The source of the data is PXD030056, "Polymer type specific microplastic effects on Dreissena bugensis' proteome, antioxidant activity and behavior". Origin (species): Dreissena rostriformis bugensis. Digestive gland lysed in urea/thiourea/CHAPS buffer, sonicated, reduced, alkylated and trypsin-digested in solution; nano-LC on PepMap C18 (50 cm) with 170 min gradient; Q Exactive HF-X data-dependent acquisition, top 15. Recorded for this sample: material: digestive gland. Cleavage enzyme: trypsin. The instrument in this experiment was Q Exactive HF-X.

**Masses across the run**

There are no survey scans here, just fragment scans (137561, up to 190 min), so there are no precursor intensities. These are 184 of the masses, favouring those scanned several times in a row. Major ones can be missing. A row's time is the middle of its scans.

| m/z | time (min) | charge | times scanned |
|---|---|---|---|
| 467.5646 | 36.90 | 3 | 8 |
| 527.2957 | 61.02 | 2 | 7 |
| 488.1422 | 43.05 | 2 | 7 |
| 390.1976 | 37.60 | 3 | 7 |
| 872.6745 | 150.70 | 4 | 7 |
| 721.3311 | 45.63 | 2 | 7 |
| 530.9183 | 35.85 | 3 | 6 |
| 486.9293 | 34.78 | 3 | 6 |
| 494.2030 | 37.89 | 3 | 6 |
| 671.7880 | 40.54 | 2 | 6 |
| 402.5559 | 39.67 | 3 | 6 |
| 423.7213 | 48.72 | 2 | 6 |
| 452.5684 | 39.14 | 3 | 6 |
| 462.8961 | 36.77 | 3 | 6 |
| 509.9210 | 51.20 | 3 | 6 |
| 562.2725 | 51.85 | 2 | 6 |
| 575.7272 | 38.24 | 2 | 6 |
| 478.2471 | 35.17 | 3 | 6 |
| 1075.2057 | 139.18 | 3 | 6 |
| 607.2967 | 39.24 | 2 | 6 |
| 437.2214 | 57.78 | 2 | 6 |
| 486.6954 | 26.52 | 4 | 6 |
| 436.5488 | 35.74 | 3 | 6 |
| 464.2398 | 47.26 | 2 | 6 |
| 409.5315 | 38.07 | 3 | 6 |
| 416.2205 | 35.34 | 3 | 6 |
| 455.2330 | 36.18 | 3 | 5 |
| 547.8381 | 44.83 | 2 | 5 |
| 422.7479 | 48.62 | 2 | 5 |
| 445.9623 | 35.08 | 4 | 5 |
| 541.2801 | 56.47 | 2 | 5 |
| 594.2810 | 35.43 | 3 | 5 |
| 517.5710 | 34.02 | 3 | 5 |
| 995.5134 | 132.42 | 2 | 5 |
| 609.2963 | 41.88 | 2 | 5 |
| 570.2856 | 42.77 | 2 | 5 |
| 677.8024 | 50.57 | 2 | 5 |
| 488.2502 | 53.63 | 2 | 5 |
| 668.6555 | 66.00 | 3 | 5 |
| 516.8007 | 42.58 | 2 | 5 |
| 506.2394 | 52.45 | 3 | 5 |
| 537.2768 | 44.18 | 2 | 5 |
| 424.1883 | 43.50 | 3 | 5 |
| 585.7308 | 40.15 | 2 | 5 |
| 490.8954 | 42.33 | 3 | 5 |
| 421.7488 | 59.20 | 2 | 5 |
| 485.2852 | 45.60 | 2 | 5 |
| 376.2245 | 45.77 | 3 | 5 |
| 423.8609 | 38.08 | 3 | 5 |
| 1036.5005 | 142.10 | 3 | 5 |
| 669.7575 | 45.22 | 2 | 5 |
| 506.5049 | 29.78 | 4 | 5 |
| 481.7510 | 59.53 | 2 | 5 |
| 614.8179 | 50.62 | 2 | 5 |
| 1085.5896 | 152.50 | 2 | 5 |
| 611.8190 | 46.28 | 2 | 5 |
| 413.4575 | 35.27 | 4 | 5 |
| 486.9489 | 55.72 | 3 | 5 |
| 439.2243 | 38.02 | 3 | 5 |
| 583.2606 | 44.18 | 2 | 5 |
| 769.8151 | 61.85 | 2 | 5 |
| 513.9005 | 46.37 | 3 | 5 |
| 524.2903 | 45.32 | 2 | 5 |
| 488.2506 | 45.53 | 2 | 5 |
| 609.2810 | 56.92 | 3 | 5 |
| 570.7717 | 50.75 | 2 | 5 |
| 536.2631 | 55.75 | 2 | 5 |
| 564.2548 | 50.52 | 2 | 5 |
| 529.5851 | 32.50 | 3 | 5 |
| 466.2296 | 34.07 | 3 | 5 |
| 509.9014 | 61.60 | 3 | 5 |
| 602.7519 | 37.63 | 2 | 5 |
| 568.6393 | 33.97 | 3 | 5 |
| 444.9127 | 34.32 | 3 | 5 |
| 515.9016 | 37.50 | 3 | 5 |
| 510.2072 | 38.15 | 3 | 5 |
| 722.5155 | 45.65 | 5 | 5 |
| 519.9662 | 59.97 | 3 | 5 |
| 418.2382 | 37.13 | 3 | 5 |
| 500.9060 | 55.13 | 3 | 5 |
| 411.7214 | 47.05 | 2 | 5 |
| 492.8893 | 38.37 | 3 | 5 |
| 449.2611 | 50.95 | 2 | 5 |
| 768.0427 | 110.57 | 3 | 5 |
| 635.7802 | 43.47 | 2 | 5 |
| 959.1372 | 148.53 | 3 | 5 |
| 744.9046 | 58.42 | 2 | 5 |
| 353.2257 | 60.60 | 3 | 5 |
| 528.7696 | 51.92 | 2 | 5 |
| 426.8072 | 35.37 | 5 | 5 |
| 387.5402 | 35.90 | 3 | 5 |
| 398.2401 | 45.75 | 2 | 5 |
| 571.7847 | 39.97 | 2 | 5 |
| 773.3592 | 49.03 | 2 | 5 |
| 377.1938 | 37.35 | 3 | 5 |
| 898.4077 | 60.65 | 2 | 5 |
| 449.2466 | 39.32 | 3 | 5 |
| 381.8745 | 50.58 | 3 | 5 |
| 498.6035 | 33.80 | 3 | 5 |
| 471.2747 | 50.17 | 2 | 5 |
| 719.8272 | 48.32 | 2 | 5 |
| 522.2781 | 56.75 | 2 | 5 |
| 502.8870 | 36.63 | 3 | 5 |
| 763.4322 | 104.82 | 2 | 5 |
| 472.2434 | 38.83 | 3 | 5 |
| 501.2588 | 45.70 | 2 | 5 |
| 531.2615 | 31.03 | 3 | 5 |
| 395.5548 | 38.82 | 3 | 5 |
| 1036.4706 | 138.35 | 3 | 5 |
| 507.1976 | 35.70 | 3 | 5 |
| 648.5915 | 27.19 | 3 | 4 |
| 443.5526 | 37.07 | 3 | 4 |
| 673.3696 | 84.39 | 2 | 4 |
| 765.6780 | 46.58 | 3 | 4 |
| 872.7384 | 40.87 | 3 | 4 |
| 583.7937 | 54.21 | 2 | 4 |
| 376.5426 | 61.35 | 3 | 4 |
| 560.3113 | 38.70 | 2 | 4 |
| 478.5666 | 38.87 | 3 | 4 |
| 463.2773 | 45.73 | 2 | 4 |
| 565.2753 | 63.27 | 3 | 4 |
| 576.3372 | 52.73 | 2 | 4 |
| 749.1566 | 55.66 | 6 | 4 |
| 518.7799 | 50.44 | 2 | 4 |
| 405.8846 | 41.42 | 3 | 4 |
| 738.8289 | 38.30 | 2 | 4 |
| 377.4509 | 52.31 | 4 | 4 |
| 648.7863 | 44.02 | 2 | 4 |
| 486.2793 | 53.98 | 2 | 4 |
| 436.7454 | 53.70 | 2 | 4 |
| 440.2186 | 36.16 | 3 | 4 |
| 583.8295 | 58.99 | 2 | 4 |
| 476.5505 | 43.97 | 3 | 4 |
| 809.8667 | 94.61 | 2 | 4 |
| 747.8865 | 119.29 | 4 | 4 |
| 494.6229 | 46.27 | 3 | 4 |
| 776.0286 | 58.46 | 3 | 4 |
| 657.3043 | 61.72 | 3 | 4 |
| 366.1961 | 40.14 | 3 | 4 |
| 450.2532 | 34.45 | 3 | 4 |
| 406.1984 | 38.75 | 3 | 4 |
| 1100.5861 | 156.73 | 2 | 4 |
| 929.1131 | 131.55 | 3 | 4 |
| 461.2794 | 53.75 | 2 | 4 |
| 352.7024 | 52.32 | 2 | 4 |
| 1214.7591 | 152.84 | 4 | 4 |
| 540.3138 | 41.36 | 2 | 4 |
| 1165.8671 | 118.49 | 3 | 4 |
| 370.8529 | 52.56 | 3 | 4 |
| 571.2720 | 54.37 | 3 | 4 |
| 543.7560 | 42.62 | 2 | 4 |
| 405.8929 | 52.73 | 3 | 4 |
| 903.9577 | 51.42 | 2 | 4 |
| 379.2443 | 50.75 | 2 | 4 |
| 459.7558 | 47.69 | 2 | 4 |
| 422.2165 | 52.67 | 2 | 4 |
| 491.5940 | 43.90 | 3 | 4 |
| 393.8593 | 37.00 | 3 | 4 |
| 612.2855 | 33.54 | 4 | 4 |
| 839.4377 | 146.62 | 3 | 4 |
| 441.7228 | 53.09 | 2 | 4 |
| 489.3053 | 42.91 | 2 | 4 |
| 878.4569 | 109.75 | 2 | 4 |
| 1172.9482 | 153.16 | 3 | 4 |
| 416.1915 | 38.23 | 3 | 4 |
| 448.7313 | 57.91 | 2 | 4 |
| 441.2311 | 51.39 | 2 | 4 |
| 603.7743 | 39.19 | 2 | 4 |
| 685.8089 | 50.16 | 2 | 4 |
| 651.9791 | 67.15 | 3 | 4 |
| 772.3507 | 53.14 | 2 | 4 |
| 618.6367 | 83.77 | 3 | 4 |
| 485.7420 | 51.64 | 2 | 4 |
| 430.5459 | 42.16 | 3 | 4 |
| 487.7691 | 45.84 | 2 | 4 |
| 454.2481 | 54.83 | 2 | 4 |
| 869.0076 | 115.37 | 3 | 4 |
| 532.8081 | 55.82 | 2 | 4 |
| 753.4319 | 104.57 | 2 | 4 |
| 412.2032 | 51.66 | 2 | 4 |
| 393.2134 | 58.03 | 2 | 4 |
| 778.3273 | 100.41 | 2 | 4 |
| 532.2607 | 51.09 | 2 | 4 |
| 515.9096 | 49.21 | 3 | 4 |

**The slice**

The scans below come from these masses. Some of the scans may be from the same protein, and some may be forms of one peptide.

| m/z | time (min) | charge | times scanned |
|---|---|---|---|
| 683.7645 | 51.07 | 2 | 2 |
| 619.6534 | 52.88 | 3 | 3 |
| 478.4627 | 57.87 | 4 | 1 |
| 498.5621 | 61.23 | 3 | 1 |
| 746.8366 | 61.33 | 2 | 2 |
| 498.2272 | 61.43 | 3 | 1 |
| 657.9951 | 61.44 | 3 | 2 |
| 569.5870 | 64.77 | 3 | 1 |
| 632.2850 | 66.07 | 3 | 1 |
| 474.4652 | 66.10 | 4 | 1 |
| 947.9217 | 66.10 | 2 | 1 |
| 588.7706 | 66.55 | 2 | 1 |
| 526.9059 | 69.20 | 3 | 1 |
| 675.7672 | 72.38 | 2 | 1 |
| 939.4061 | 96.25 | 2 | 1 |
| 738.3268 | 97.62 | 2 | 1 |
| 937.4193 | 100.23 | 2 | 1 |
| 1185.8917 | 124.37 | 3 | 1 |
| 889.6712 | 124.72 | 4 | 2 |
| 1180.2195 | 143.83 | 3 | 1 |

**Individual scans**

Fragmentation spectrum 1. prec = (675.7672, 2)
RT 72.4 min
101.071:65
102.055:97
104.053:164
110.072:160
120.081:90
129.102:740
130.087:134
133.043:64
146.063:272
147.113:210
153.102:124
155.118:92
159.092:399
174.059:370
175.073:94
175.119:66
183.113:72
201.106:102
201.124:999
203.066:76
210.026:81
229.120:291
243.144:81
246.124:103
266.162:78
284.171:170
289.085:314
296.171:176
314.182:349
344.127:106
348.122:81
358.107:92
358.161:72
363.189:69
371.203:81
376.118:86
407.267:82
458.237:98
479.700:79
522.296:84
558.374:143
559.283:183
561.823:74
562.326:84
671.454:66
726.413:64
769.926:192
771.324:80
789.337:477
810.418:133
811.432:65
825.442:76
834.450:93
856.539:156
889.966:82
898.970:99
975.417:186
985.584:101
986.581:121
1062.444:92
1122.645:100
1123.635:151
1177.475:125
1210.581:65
Assignments:
y1 +K 147.113
y2 +H 284.171
y3 +S 371.203
y4 +S 458.237
y5 +T 559.283
y7 +DD 789.337
y8 +W 975.417
y9 +S 1062.444
y10 +D 1177.475
b1 +[Acetyl]-M 174.059
b2 +D 289.085
b3 +S 376.118
y1-H2O 129.102
y1-NH3 130.087
y2-H2O 266.162
y7-H2O 771.324
y8-NH3++ 479.700
b3-H2O 358.107
a1 146.063
a3 348.122
Imm-M 104.053
Imm-H 110.072
Imm-W 159.092
Rank 1: [Acetyl]-MDSWDDTSSHK (confident)
Apparently also in the isolation window: DLEESSLQHEGQIAALRK (3+), giving b2 229.120, b3 358.161, y5 558.374, y6 671.454, y8 856.539, y9 985.584, y10 1122.645

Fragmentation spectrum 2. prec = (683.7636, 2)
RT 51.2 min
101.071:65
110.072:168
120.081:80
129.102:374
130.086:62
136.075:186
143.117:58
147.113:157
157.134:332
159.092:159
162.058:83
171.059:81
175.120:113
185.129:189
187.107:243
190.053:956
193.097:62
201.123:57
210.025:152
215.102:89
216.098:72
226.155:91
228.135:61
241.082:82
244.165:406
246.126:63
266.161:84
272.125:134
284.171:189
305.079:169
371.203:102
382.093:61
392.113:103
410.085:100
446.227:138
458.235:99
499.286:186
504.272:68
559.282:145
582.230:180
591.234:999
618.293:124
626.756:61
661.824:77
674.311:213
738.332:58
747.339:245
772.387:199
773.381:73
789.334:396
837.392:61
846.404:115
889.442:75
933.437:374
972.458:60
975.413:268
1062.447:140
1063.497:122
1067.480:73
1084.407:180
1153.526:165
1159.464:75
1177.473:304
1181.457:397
Against scan 1, this peptide measures about 15.99 Da heavier. The peaks in common include that scan's y2, y3, y4, y5, y7, y8, y9 and y10. Shifted by that mass: scan 1's b1 to 190.053, b2 to 305.079, b3 to 392.113.
Assignments:
y1 +K 147.113
y2 +H 284.171
y3 +S 371.203
y4 +S 458.235
y5 +T 559.282
y6 +D 674.311
y7 +D 789.334
y8 +W 975.413
y9 +S 1062.447
y10 +D 1177.473
b1 +[Acetyl]-M[Oxidation] 190.053
b2 +D 305.079
b3 +S 392.113
y1-H2O 129.102
y1-NH3 130.086
y2-H2O 266.161
y10-H2O 1159.464
b2-CH4SO 241.082
a1 162.058
Imm-H 110.072
Imm-W 159.092
Rank 1: [Acetyl]-M[Oxidation]DSWDDTSSHK (confident)
Apparently also in the isolation window: DVGYSVENNNTR (2+), giving y1 175.120, b2 215.102, b3 272.125, y5 618.293, y6 747.339, y7 846.404, y8 933.437, y10 1153.526

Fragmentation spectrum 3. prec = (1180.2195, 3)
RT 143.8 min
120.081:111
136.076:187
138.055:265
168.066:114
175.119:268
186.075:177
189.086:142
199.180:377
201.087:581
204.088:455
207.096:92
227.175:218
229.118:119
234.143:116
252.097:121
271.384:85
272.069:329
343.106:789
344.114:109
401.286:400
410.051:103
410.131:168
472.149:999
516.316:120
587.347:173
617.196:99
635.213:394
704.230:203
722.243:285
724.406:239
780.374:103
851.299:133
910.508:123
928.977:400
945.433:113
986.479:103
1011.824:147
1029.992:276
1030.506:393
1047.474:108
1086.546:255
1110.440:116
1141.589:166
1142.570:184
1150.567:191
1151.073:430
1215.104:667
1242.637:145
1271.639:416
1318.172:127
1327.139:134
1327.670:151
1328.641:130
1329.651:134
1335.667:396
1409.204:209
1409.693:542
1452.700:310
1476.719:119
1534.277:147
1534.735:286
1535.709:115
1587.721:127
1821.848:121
Assignments:
y1 +R 175.119
y3 +LI 401.286
y4 +D 516.316
y5 +A 587.347
y6 +H 724.406
y8 +SV 910.508
y11 +GSS 1141.589
y12 +T 1242.637
y13 +S 1329.651
y17++ 928.977
y18++ +D 986.479
y19++ +S 1029.992
y20++ +L 1086.546
y21++ +Q 1150.567
y22++ +E 1215.104
y23++ +I 1271.639
y24++ +Q 1335.667
y25++ +F 1409.204
y26++ +S 1452.700
y27++ +Y 1534.277
b2 +[Gln->pyro-Glu]-QC[Carbamidomethyl] 272.069
b3 +A 343.106
b4 +E 472.149
b5 +Y 635.213
b6 +S 722.243
b9 +FQI 1110.440
y24-NH3++ 1327.139
b5-H2O 617.196
b6-H2O 704.230
b7-H2O 851.299
int(ST) 189.086
int(LI-CO) 199.180
int(AE) 201.087
int(LI) 227.175
int(DL) 229.118
Imm-F 120.081
Imm-Y 136.076
y21++ iso1 1151.073
Rank 1: [Gln->pyro-Glu]-QC[Carbamidomethyl]AEYSFQIEQLSDRLEESTGSSSVHADLIR (confident)

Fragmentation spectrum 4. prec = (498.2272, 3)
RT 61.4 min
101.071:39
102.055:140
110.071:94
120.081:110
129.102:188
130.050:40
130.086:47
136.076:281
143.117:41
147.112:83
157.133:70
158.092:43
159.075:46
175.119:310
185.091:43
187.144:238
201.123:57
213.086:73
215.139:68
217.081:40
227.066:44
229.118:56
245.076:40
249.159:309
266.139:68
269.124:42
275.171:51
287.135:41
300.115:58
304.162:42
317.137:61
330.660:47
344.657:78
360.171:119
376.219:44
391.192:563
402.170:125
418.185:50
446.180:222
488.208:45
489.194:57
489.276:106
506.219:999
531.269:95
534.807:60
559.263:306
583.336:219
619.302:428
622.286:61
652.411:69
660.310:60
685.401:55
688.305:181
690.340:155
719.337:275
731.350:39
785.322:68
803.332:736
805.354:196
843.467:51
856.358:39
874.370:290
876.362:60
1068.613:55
Assignments:
y1 +R 175.119
y2 +E 304.162
y3 +S 391.192
y4 +D 506.219
y5 +L 619.302
y6 +A 690.340
b2 +C[Carbamidomethyl]R 317.137
b3 +E 446.180
b4 +L 559.263
b5 +E 688.305
b5++ 344.657
b6 +D 803.332
b6++ 402.170
b7 +A 874.370
y1-NH3 158.092
y2-NH3 287.135
y4-H2O 488.208
y4-NH3 489.194
b2-NH3 300.115
b6-H2O 785.322
b7-H2O 856.358
a3 418.185
a4 531.269
a5 660.310
int(LD-CO) 201.123
int(SE) 217.081
int(ED-H2O) 227.066
int(LD) 229.118
int(ED) 245.076
Imm-E 102.055
Rank 1: C[Carbamidomethyl]RELEDALDSER (confident)
Apparently also in the isolation window: YIPDMTAGK (2+), giving y1 147.112, y3 275.171, y4 376.219, y6 622.286, y7 719.337

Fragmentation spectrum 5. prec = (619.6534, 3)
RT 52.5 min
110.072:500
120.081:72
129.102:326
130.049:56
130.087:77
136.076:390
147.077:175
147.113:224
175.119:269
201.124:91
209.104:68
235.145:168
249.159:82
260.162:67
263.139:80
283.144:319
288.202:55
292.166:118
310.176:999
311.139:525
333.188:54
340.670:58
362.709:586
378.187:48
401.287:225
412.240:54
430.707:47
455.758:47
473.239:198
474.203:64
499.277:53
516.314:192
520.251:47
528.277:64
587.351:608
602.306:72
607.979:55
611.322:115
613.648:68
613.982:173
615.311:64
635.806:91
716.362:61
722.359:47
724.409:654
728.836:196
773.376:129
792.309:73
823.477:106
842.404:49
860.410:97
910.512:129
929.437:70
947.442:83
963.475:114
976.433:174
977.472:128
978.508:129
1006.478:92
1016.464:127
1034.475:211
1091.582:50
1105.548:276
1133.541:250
Relative to scan 3, this peptide measures about 1681.70 Da lighter. Recurring here: scan 3's y1, y3, y4, y5, y6 and y8.
Assignments:
y1 +R 175.119
y2 +I 288.202
y3 +L 401.287
y4 +D 516.314
y5 +A 587.351
y6 +H 724.409
y6++ 362.709
y7 +V 823.477
y7++ 412.240
y8 +S 910.512
y8++ 455.758
y9++ +S 499.277
b4 528.277
b5 +S 615.311
b6 +T 716.362
b7 +G 773.376
b8 +S 860.410
b8++ 430.707
b9 +S 947.442
b10 +S 1034.475
b11 +V 1133.541
b12++ +H 635.806
b14++ +AD 728.836
b7-H2O++ 378.187
b8-H2O 842.404
b9-H2O 929.437
b10-H2O 1016.464
a10 1006.478
a11 1105.548
parent-H2O+++ 613.648
parent-NH3+++ 613.982
int(HA) 209.104
Imm-H 110.072
Rank 1: RLEESTGSSSVHADLIR (confident)

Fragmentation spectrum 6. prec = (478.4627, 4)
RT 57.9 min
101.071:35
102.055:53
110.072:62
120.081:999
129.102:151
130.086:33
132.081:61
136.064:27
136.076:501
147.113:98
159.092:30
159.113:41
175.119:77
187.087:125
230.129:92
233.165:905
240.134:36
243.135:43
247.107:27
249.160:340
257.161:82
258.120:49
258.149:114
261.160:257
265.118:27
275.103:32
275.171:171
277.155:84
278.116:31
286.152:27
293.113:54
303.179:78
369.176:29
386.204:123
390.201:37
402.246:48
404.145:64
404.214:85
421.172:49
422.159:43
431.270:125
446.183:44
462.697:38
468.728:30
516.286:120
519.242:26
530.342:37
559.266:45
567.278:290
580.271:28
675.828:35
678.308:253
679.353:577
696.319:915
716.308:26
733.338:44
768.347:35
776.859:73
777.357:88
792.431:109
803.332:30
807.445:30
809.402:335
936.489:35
Relative to scan 4, the neutral mass is about 418.16 Da heavier. The peaks in common include that scan's b3, b4, b6 and y1.
Assignments:
y1 +R 175.119
y7++ 462.697
y8++ +L 519.242
y12++ 733.338
b3 +C[Carbamidomethyl]RE 446.183
b4 +L 559.266
b6 +ED 803.332
Imm-E 102.055
Rank 1: C[Carbamidomethyl]RELEDALDSERDM[Oxidation]R (fairly confident)

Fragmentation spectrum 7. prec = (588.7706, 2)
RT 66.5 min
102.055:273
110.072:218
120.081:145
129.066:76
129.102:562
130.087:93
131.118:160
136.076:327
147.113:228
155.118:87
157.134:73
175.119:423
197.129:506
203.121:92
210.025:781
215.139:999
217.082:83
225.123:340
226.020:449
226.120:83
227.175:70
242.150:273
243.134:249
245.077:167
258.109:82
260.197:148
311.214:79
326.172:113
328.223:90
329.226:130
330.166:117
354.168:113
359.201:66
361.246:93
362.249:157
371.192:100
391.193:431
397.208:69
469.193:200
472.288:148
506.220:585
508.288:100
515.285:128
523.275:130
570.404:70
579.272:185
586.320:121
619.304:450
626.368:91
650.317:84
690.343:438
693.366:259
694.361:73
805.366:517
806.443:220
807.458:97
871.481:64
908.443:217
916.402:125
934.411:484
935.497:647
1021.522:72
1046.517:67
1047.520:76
Compared with scan 4, the neutral mass is about 316.13 Da lighter. Shared peaks include that scan's y1, y3, y4, y5 and y6. Shifted by that mass: that scan's b4 to 243.134 (b2 here).
Assignments:
y1 +R 175.119
y3 +SE 391.193
y4 +D 506.220
y5 +L 619.304
y6 +A 690.343
y7 +D 805.366
y8 +E 934.411
b2 +EL 243.134
y8-H2O 916.402
b2-H2O 225.123
b3-H2O 354.168
b4-H2O 469.193
a1 102.055
a2 215.139
Rank 1: ELEDALDSER (confident)

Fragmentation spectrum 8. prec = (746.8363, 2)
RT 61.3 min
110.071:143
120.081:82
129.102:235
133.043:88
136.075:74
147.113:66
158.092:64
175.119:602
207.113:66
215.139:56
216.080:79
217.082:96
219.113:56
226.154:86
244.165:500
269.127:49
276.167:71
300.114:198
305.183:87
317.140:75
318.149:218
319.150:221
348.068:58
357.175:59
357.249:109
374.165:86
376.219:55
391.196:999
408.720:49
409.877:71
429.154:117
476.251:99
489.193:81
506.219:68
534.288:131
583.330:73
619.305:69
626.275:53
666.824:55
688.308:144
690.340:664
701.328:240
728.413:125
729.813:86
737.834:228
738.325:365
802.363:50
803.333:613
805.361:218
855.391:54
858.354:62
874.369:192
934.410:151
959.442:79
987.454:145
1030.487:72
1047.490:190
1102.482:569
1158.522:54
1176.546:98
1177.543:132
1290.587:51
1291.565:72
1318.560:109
The same neutral mass as scan 4, at another charge and at about the same time. The peaks in common include that scan's b5, b6, b7, y1, y3, y4, y5 and y6.
Assignments:
y1 +R 175.119
y3 +SE 391.196
y4 +D 506.219
y5 +L 619.305
y6 +A 690.340
y7 +D 805.361
y8 +E 934.410
y9 +L 1047.490
y10 +E 1176.546
y11++ +R 666.824
b2 +C[Carbamidomethyl]R 317.140
b5 +ELE 688.308
b6 +D 803.333
b7 +A 874.369
b8 +L 987.454
b9 +D 1102.482
b11 +SE 1318.560
y1-NH3 158.092
y3-NH3 374.165
y4-NH3 489.193
y10-H2O 1158.522
b2-NH3 300.114
b3-NH3 429.154
a1 133.043
parent-H2O++ 737.834
parent-NH3++ 738.325
int(SE) 217.082
y10 iso1 1177.543
Rank 1: C[Carbamidomethyl]RELEDALDSER (confident)

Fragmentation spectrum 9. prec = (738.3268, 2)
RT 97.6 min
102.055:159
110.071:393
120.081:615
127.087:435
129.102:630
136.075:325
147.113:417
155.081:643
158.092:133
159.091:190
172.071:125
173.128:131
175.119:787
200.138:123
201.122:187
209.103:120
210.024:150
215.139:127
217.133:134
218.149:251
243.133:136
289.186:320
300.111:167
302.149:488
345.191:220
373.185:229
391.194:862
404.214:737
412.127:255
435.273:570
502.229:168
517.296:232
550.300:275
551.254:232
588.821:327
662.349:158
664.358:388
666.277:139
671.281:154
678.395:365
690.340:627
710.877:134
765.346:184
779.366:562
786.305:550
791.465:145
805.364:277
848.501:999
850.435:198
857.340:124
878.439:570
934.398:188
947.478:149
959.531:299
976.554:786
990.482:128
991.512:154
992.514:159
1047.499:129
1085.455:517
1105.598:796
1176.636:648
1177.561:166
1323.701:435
Against scan 8, this peptide measures about 17.02 Da lighter. Recurring here: that scan's y1, y3, y6, y7, y8 and y9. Shifted by that mass: that scan's b5 to 671.281, b6 to 786.305, b7 to 857.340, b9 to 1085.455.
Assignments:
y1 +R 175.119
y3 +SE 391.194
y6 +ALD 690.340
y7 +D 805.364
y8 +E 934.398
y9 +L 1047.499
b2 +C[Pyro-carbamidomethyl]R 300.111
b5 +ELE 671.281
b6 +D 786.305
b7 +A 857.340
b9 +LD 1085.455
y1-NH3 158.092
y3-H2O 373.185
b3-NH3 412.127
Imm-E 102.055
Rank 1: C[Pyro-carbamidomethyl]RELEDALDSER (leaning)

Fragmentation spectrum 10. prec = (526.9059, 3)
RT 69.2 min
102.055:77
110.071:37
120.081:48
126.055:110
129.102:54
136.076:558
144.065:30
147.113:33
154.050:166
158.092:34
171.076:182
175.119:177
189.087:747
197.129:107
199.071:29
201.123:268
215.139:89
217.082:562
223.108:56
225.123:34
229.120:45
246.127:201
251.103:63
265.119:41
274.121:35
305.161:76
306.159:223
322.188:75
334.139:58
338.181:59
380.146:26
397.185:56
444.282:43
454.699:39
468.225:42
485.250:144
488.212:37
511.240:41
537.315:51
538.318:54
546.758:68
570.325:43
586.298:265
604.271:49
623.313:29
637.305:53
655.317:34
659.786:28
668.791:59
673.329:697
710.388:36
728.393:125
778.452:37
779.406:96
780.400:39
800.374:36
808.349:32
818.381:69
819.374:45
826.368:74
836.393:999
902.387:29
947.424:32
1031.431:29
Assignments:
y1 +R 175.119
y2 +M 306.159
y6++ 397.185
y7++ +D 454.699
y8++ +L 511.240
y9++ +A 546.758
y10++ +D 604.271
y11++ +E 668.791
y1-NH3 158.092
y11-H2O++ 659.786
b2-H2O 225.123
a1 102.055
a2 215.139
Rank 1: ELEDALDSERDMR (fairly confident)

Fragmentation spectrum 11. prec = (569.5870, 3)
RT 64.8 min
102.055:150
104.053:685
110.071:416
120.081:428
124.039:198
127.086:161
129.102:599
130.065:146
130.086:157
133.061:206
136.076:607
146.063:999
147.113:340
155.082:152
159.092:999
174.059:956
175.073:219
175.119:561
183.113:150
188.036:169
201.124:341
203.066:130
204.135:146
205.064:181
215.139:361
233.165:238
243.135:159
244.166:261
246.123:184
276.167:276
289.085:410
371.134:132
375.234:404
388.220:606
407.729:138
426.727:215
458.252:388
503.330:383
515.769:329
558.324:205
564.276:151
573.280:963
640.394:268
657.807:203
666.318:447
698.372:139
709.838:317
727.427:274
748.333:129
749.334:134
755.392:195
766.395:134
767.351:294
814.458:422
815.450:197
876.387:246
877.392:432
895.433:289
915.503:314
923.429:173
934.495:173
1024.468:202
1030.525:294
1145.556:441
Against scan 1, this peptide measures about 356.22 Da heavier. Shared peaks include that scan's b1 and b2. Moved by the same mass: that scan's y1 to 503.330 (y4 here), y2 to 640.394 (y5 here), y3 to 727.427 (y6 here), y4 to 814.458 (y7 here), y5 to 915.503 (y8 here).
Assignments:
y1 +R 175.119
y2 +T 276.167
y3 +V 375.234
y4 +K 503.330
y5 +H 640.394
y6 +S 727.427
y7 +S 814.458
y7++ 407.729
y8 +T 915.503
y8++ 458.252
y9 +D 1030.525
y9++ 515.769
y10 +D 1145.556
y10++ 573.280
y11++ +W 666.318
y12++ +S 709.838
y13++ +D 767.351
b1 +[Acetyl]-M 174.059
b2 +D 289.085
y10-H2O++ 564.276
y11-NH3++ 657.807
a1 146.063
int(SS) 175.073
int(VT-H2O) 183.113
int(VT) 201.124
int(DS) 203.066
Imm-M 104.053
Imm-H 110.071
Imm-W 159.092
Rank 1: [Acetyl]-MDSWDDTSSHKVTR (confident)

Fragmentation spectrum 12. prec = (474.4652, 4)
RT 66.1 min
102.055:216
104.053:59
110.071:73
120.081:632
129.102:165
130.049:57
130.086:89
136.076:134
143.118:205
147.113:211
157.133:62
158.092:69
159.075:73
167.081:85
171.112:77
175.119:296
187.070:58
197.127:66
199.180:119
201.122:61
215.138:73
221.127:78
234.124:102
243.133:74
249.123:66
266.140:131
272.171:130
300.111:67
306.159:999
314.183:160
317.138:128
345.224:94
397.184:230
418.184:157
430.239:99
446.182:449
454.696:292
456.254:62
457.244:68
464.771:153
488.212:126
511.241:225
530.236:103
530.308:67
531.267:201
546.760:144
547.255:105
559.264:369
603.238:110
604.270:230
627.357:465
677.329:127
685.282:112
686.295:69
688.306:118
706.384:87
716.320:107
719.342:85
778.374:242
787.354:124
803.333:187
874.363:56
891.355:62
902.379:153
Relative to scan 6, this peptide measures about 15.99 Da lighter. Recurring here: scan 6's b3, b4, b6 and y1. Shifted by that mass, divided by the ion's charge: that scan's y7++ to 454.696, y8++ to 511.241.
Assignments:
y1 +R 175.119
y2 +M 306.159
y6++ 397.184
y7++ +D 454.696
y8++ +L 511.241
y9++ +A 546.760
y10++ +D 604.270
b2 +C[Carbamidomethyl]R 317.138
b2++ 159.075
b3 +E 446.182
b4 +L 559.264
b5 +E 688.306
b6 +D 803.333
b7 +A 874.363
y1-NH3 158.092
y7-NH3 891.355
b2-NH3 300.111
a3 418.184
a4 531.267
int(DA) 187.070
int(EL-CO) 215.138
int(EL) 243.133
int(DSER) 488.212
Imm-E 102.055
Imm-M 104.053
Rank 1: C[Carbamidomethyl]RELEDALDSERDMR (confident)

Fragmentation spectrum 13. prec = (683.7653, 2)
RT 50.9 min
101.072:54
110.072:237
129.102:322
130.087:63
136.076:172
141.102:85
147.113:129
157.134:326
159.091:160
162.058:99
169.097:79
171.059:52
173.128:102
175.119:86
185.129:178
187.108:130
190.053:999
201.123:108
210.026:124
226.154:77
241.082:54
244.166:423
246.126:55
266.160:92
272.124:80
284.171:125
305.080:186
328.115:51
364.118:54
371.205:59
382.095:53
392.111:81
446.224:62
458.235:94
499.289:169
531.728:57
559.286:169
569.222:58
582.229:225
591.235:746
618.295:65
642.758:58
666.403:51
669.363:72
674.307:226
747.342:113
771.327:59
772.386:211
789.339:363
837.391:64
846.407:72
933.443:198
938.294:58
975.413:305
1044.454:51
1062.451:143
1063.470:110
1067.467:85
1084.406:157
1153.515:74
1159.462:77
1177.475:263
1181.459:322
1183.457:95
Same precursor as scan 2 and at about the same time. Shared peaks include that scan's y3, y4, y5, y6, y7, y8, y9 and y10.
Assignments:
y1 +K 147.113
y2 +H 284.171
y3 +S 371.205
y4 +S 458.235
y5 +T 559.286
y6 +D 674.307
y7 +D 789.339
y8 +W 975.413
y9 +S 1062.451
y9++ 531.728
y10 +D 1177.475
b1 +[Acetyl]-M[Oxidation] 190.053
b2 +D 305.080
b3 +S 392.111
y1-H2O 129.102
y1-NH3 130.087
y2-H2O 266.160
y7-H2O 771.327
y10-H2O 1159.462
b2-CH4SO 241.082
b3-CH4SO 328.115
a1 162.058
a3 364.118
Imm-H 110.072
Imm-W 159.091
Rank 1: [Acetyl]-M[Oxidation]DSWDDTSSHK (confident)
Apparently also in the isolation window: DVGYSVENNNTR (2+), giving y1 175.119, b3 272.124, y5 618.295, y6 747.342, y7 846.407, y8 933.443, y10 1153.515

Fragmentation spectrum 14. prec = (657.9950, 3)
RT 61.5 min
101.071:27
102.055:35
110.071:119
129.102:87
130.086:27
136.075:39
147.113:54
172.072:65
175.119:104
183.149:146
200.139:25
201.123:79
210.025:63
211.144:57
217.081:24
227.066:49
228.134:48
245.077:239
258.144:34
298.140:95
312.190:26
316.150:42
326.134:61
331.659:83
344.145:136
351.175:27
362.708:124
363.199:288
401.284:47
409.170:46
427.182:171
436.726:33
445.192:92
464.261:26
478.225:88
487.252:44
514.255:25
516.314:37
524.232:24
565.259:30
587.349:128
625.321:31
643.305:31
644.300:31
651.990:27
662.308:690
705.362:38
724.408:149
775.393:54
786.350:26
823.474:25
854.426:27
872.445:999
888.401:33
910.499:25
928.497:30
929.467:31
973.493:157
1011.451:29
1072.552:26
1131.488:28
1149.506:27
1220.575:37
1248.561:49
Against scan 5, the neutral mass is about 115.02 Da heavier. Shared peaks include that scan's y1, y3, y4, y5, y6, y6++, y7 and y8. Shifted by that mass, divided by the ion's charge: scan 5's b4 to 643.305 (b5 here), b7 to 888.401 (b8 here), b10 to 1149.506 (b11 here), b11 to 1248.561 (b12 here), b14++ to 786.350 (b15++ here).
Assignments:
y1 +R 175.119
y3 +LI 401.284
y4 +D 516.314
y5 +A 587.349
y6 +H 724.408
y6++ 362.708
y7 +V 823.474
y8 +S 910.499
b4 514.255
b5 +E 643.305
b8 +STG 888.401
b11 +SSS 1149.506
b12 +V 1248.561
b15++ +HAD 786.350
b11-H2O 1131.488
a12 1220.575
parent-H2O+++ 651.990
Imm-E 102.055
Imm-H 110.071
Rank 1: DRLEESTGSSSVHADLIR (confident)

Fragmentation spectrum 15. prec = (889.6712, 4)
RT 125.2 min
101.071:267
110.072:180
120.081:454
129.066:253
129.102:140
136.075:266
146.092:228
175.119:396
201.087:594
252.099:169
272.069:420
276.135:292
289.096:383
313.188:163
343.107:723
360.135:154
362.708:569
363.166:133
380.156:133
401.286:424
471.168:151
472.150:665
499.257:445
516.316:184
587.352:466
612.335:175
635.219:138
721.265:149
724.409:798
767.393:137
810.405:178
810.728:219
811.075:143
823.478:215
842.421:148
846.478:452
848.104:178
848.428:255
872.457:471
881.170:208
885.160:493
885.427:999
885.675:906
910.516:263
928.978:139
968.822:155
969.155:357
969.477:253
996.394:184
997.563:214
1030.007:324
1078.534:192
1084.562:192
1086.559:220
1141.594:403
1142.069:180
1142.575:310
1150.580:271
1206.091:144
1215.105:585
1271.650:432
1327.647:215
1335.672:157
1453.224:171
Relative to scan 3, the neutral mass is about 17.02 Da heavier. Recurring here: scan 3's y11, y17++, y19++, y20++, y21++, y22++, y23++ and y24++. Moved by the same mass: scan 3's b2 to 289.096, b3 to 360.135.
Assignments:
y1 +R 175.119
y3 +LI 401.286
y4 +D 516.316
y5 +A 587.352
y6 +H 724.409
y6++ 362.708
y7 +V 823.478
y8 +S 910.516
y10 +SS 1084.562
y11 +G 1141.594
y17++ 928.978
y19++ +SD 1030.007
y20++ +L 1086.559
y21++ +Q 1150.580
y21+++ 767.393
y22++ +E 1215.105
y22+++ 810.405
y23++ +I 1271.650
y23+++ 848.104
y24++ +Q 1335.672
y26+++ +SF 968.822
b2 +QC[Carbamidomethyl] 289.096
b3 +A 360.135
y16-NH3++ 842.421
y21-NH3++ 1142.069
y22-H2O++ 1206.091
b2-NH3 272.069
b3-NH3 343.107
b4-H2O 471.168
b4-NH3 472.150
b5-NH3 635.219
b6-H2O 721.265
b8-H2O 996.394
a1 101.071
parent-H2O++++ 885.160
parent-NH3++++ 885.427
int(AE) 201.087
int(FQ) 276.135
int(SFQ) 363.166
Imm-H 110.072
Imm-F 120.081
Imm-Y 136.075
parent-NH3++++ iso1 885.675
y26+++ iso1 969.155
y21-NH3++ iso1 1142.575
Rank 1: QC[Carbamidomethyl]AEYSFQIEQLSDRLEESTGSSSVHADLIR (confident)

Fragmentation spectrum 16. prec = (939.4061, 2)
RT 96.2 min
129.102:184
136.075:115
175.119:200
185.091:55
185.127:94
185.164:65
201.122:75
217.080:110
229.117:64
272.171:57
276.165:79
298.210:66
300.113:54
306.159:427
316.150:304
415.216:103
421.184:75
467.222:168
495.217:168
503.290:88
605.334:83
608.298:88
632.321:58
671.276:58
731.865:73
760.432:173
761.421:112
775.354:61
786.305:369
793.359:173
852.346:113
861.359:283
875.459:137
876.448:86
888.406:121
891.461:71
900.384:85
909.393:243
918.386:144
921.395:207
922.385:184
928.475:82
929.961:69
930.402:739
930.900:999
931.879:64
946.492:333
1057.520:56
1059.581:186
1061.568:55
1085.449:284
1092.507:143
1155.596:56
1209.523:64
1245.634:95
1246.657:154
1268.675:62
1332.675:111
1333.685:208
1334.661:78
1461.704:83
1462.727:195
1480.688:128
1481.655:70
Relative to scan 12, the neutral mass is about 17.03 Da lighter. Recurring here: scan 12's y1 and y2. Moved by the same mass: scan 12's b2 to 300.113, b5 to 671.276, b6 to 786.305.
Assignments:
y1 +R 175.119
y2 +M 306.159
y3 +D 421.184
y6 +SER 793.359
y9 +ALD 1092.507
b2 +C[Pyro-carbamidomethyl]R 300.113
b5 +ELE 671.276
b6 +D 786.305
b9 +ALD 1085.449
b14++ 852.346
y6-H2O 775.354
parent-H2O++ 930.402
parent-NH3++ 930.900
int(LDS) 316.150
Rank 1: C[Pyro-carbamidomethyl]RELEDALDSERDMR (leaning)

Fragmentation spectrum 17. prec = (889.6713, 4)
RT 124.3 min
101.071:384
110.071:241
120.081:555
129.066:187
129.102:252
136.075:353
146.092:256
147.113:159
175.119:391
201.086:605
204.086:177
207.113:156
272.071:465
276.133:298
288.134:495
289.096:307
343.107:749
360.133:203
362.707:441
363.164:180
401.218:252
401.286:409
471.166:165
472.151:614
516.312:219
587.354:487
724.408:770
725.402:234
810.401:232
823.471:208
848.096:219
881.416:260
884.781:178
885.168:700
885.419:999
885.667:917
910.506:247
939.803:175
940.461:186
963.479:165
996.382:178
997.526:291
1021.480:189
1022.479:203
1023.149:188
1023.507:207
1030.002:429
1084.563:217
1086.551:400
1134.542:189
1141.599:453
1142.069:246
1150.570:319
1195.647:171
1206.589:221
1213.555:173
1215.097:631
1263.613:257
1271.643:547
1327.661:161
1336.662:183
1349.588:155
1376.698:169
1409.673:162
Same precursor as scan 15. The peaks in common include that scan's y11, y19++, y20++, y21++, y22++, y22+++, y23++ and y23+++.
Assignments:
y1 +R 175.119
y3 +LI 401.286
y4 +D 516.312
y5 +A 587.354
y6 +H 724.408
y6++ 362.707
y7 +V 823.471
y8 +S 910.506
y10 +SS 1084.563
y11 +G 1141.599
y19++ 1030.002
y20++ +L 1086.551
y21++ +Q 1150.570
y22++ +E 1215.097
y22+++ 810.401
y23++ +I 1271.643
y23+++ 848.096
y25+++ +FQ 939.803
b2 +QC[Carbamidomethyl] 289.096
b3 +A 360.133
y19-NH3++ 1021.480
y21-NH3++ 1142.069
y22-NH3++ 1206.589
b2-NH3 272.071
b3-NH3 343.107
b4-H2O 471.166
b4-NH3 472.151
b8-H2O 996.382
a1 101.071
parent-H2O++++ 885.168
parent-NH3++++ 885.419
int(AE) 201.086
int(FQ) 276.133
int(SFQ) 363.164
Imm-H 110.071
Imm-F 120.081
Imm-Y 136.075
parent-NH3++++ iso1 885.667
Rank 1: QC[Carbamidomethyl]AEYSFQIEQLSDRLEESTGSSSVHADLIR (confident)

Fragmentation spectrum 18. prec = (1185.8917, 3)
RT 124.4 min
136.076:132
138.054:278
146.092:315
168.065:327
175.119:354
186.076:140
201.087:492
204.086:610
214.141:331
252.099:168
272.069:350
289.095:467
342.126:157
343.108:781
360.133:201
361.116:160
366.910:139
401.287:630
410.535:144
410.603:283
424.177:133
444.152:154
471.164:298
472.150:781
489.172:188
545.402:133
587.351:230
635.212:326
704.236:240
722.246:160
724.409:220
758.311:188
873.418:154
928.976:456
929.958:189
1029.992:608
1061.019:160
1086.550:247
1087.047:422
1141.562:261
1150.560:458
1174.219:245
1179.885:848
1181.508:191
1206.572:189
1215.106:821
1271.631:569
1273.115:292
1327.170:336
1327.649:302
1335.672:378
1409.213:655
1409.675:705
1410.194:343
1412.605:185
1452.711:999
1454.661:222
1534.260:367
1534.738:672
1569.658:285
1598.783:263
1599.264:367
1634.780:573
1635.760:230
Same neutral mass as scan 15, in a different charge state. Shared peaks include scan 15's y6, y17++, y19++, y20++, y21++, y22++, y23++ and y24++.
Assignments:
y1 +R 175.119
y3 +LI 401.287
y5 +AD 587.351
y6 +H 724.409
y17++ 928.976
y19++ +SD 1029.992
y20++ +L 1086.550
y21++ +Q 1150.560
y22++ +E 1215.106
y23++ +I 1271.631
y24++ +Q 1335.672
y25++ +F 1409.213
y26++ +S 1452.711
y27++ +Y 1534.260
y28++ +E 1598.783
b2 +QC[Carbamidomethyl] 289.095
b3 +A 360.133
b4 +E 489.172
y21-H2O++ 1141.562
y22-NH3++ 1206.572
y24-NH3++ 1327.170
b2-NH3 272.069
b3-H2O 342.126
b3-NH3 343.108
b4-H2O 471.164
b4-NH3 472.150
b5-NH3 635.212
b6-NH3 722.246
b28-NH3++ 1569.658
parent-H2O+++ 1179.885
int(AE) 201.087
int(C[Carbamidomethyl]AE) 361.116
Imm-Y 136.076
y20++ iso1 1087.047
Rank 1: QC[Carbamidomethyl]AEYSFQIEQLSDRLEESTGSSSVHADLIR (confident)

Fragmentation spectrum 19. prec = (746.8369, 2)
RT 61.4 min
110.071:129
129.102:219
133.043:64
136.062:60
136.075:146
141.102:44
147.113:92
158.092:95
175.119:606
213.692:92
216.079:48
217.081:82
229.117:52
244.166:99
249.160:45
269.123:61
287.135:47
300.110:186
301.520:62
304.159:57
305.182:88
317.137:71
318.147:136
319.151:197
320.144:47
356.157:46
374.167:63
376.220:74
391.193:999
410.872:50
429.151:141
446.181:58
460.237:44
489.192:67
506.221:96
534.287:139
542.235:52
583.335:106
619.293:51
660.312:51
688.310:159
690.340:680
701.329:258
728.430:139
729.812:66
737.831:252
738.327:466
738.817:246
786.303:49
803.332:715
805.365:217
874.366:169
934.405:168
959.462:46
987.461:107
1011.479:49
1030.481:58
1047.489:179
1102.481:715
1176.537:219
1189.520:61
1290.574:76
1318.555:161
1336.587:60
The same neutral mass as scan 4, at another charge and at about the same time. Shared peaks include scan 4's b6, b7, y1, y2, y3, y4, y5 and y6.
Assignments:
y1 +R 175.119
y2 +E 304.159
y3 +S 391.193
y4 +D 506.221
y5 +L 619.293
y6 +A 690.340
y7 +D 805.365
y8 +E 934.405
y9 +L 1047.489
y10 +E 1176.537
b2 +C[Carbamidomethyl]R 317.137
b3 +E 446.181
b5 +LE 688.310
b6 +D 803.332
b7 +A 874.366
b8 +L 987.461
b9 +D 1102.481
b10 +S 1189.520
b11 +E 1318.555
y1-NH3 158.092
y2-NH3 287.135
y3-NH3 374.167
y4-NH3 489.192
y9-NH3 1030.481
b2-NH3 300.110
b3-NH3 429.151
b4-NH3 542.235
b6-NH3 786.303
a1 133.043
a5 660.312
a8 959.462
parent-H2O++ 737.831
parent-NH3++ 738.327
int(SE) 217.081
int(LD) 229.117
Rank 1: C[Carbamidomethyl]RELEDALDSER (confident)

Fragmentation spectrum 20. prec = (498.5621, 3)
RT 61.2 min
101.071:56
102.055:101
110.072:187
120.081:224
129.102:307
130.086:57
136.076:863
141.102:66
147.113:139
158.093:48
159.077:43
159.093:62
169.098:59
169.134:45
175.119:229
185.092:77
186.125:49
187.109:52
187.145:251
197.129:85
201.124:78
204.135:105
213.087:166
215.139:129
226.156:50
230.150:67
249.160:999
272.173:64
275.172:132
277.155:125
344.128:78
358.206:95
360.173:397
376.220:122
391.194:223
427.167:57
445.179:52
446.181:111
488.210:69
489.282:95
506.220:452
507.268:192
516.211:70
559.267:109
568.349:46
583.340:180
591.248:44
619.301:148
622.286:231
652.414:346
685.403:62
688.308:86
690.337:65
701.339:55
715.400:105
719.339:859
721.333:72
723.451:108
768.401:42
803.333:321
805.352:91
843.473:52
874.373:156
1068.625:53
Assignments:
y1 +R 175.119
y3 +SE 391.194
y4 +D 506.220
y5 +L 619.301
y6 +A 690.337
b3 +C[Carbamidomethyl]RE 446.181
b4 +L 559.267
b5 +E 688.308
b6 +D 803.333
b7 +A 874.373
y1-NH3 158.093
y4-H2O 488.210
Imm-E 102.055
Rank 1: C[Carbamidomethyl]RELEDALDSER with an M+1 precursor (confident)

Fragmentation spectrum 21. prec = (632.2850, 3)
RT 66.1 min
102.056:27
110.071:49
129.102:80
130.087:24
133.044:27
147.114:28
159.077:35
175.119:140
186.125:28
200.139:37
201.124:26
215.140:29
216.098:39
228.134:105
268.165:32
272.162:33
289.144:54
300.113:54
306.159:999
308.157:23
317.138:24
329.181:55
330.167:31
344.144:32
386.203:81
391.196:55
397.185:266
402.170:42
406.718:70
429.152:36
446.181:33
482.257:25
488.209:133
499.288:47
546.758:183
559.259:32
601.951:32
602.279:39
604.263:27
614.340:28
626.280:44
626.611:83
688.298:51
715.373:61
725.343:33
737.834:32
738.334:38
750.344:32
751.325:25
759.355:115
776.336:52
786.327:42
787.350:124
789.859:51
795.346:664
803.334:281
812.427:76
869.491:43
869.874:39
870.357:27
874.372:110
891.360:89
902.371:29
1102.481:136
The same neutral mass as scan 12, in a different charge state and at about the same time. The peaks in common include scan 12's b3, b4, b6, b7, y1, y2, y6++ and y9++.
Assignments:
y1 +R 175.119
y2 +M 306.159
y4++ +RD 289.144
y6++ +SE 397.185
y9++ +ALD 546.758
y13++ 789.859
b2 +C[Carbamidomethyl]R 317.138
b3 +E 446.181
b4 +L 559.259
b6 +ED 803.334
b6++ 402.170
b7 +A 874.372
b9 +LD 1102.481
b12++ +SER 737.834
b13++ +D 795.346
y6-NH3 776.336
y7-NH3 891.360
b2-NH3 300.113
b3-NH3 429.152
a1 133.044
parent-H2O+++ 626.280
parent-NH3+++ 626.611
int(DSER) 488.209
Imm-E 102.056
b12++ iso1 738.334
Rank 1: C[Carbamidomethyl]RELEDALDSERDMR (confident)

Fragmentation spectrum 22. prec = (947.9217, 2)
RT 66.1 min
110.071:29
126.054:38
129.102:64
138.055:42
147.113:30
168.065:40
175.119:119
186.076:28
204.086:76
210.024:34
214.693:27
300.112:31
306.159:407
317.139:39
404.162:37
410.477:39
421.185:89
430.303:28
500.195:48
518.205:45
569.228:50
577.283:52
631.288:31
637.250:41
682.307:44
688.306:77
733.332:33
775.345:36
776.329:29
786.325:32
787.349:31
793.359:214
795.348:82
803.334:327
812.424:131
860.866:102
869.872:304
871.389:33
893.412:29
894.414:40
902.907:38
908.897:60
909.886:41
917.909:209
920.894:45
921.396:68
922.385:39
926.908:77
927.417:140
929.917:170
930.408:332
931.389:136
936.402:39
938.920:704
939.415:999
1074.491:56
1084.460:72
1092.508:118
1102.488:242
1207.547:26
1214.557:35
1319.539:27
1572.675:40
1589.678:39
The same neutral mass as scan 12, in a different charge state and at about the same time. Recurring here: scan 12's b2, b5, b6, y1 and y2.
Assignments:
y1 +R 175.119
y2 +M 306.159
y3 +D 421.185
y4 +R 577.283
y6 +SE 793.359
y9 +ALD 1092.508
y10 +D 1207.547
b2 +C[Carbamidomethyl]R 317.139
b5 +ELE 688.306
b6 +D 803.334
b9 +ALD 1102.488
b13 1589.678
b13++ 795.348
b14++ +M 860.866
y3-NH3 404.162
y6-H2O 775.345
y6-NH3 776.329
y9-H2O 1074.491
y11-NH3 1319.539
b2-NH3 300.112
b9-H2O 1084.460
b13-NH3 1572.675
parent-H2O++ 938.920
parent-NH3++ 939.415
Rank 1: C[Carbamidomethyl]RELEDALDSERDMR (confident)

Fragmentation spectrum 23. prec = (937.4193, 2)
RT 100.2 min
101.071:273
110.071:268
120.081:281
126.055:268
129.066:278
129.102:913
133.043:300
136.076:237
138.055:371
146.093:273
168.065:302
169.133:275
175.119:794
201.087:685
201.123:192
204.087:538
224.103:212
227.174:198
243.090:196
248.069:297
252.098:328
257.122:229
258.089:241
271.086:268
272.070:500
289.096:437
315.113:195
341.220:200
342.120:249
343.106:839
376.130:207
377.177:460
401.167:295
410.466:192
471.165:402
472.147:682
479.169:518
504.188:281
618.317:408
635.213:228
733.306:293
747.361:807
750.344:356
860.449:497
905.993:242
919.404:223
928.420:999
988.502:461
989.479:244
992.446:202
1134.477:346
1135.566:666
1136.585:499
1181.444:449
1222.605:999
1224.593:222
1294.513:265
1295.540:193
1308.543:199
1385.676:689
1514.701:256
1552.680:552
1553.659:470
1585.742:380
Assignments:
y1 +R 175.119
y3 +SD 377.177
y5 +QL 618.317
y6 +E 747.361
y7 +I 860.449
y8 +Q 988.502
y9 +F 1135.566
y10 +S 1222.605
y11 +Y 1385.676
y12 +E 1514.701
y13 +A 1585.742
b2 +QC[Carbamidomethyl] 289.096
b2-H2O 271.086
b2-NH3 272.070
b3-H2O 342.120
b3-NH3 343.106
b4-H2O 471.165
b4-NH3 472.147
b5-NH3 635.213
a1 101.071
parent-H2O++ 928.420
int(AE) 201.087
int(LS) 201.123
Imm-F 120.081
Imm-C(cam) 133.043
Imm-Y 136.076
Rank 1: QC[Carbamidomethyl]AEYSFQIEQLSDR (confident)

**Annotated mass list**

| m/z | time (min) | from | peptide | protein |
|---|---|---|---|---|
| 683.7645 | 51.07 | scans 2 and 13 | [Acetyl]-M[Oxidation]DSWDDTSSHK | Paramyosin (A0A9D4QQI0) |
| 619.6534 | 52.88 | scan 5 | RLEESTGSSSVHADLIR | Paramyosin (A0A9D4QQI0) |
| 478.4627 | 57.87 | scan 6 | C[Carbamidomethyl]RELEDALDSERDM[Oxidation]R | Paramyosin (A0A9D4QQI0) |
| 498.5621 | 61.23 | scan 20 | C[Carbamidomethyl]RELEDALDSER with an M+1 precursor | Paramyosin (A0A9D4QQI0) |
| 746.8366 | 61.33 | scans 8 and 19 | C[Carbamidomethyl]RELEDALDSER | Paramyosin (A0A9D4QQI0) |
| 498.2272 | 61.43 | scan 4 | C[Carbamidomethyl]RELEDALDSER | Paramyosin (A0A9D4QQI0) |
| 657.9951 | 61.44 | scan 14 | DRLEESTGSSSVHADLIR | Paramyosin (A0A9D4QQI0) |
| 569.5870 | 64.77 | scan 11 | [Acetyl]-MDSWDDTSSHKVTR | Paramyosin (A0A9D4QQI0) |
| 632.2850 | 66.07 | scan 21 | C[Carbamidomethyl]RELEDALDSERDMR | Paramyosin (A0A9D4QQI0) |
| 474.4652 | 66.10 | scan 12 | C[Carbamidomethyl]RELEDALDSERDMR | Paramyosin (A0A9D4QQI0) |
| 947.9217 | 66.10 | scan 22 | C[Carbamidomethyl]RELEDALDSERDMR | Paramyosin (A0A9D4QQI0) |
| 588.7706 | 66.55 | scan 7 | ELEDALDSER | Paramyosin (A0A9D4QQI0) |
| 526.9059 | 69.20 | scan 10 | ELEDALDSERDMR | Paramyosin (A0A9D4QQI0) |
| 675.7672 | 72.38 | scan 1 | [Acetyl]-MDSWDDTSSHK | Paramyosin (A0A9D4QQI0) |
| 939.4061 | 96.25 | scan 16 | C[Pyro-carbamidomethyl]RELEDALDSERDMR (uncertain) | Paramyosin (A0A9D4QQI0), if the peptide is right |
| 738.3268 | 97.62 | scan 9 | C[Pyro-carbamidomethyl]RELEDALDSER (uncertain) | Paramyosin (A0A9D4QQI0), if the peptide is right |
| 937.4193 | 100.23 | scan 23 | QC[Carbamidomethyl]AEYSFQIEQLSDR | Paramyosin (A0A9D4QQI0) |
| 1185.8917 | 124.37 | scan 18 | QC[Carbamidomethyl]AEYSFQIEQLSDRLEESTGSSSVHADLIR | Paramyosin (A0A9D4QQI0) |
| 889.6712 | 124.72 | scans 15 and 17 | QC[Carbamidomethyl]AEYSFQIEQLSDRLEESTGSSSVHADLIR | Paramyosin (A0A9D4QQI0) |
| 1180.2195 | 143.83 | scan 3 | [Gln->pyro-Glu]-QC[Carbamidomethyl]AEYSFQIEQLSDRLEESTGSSSVHADLIR | Paramyosin (A0A9D4QQI0) |

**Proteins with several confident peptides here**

- Scans 1, 2, 3, 4, 5, 6, 7, 8, 10, 11, 12, 13, 14, 15, 17, 18, 19, 20, 21, 22 and 23: 10 peptides of Paramyosin (DPMN_112278, A0A9D4QQI0, Dreissena polymorpha). These scans cover residues 1-14, 37-51 and 57-87 of its 868 residues. Scans 9 and 16 may belong here too.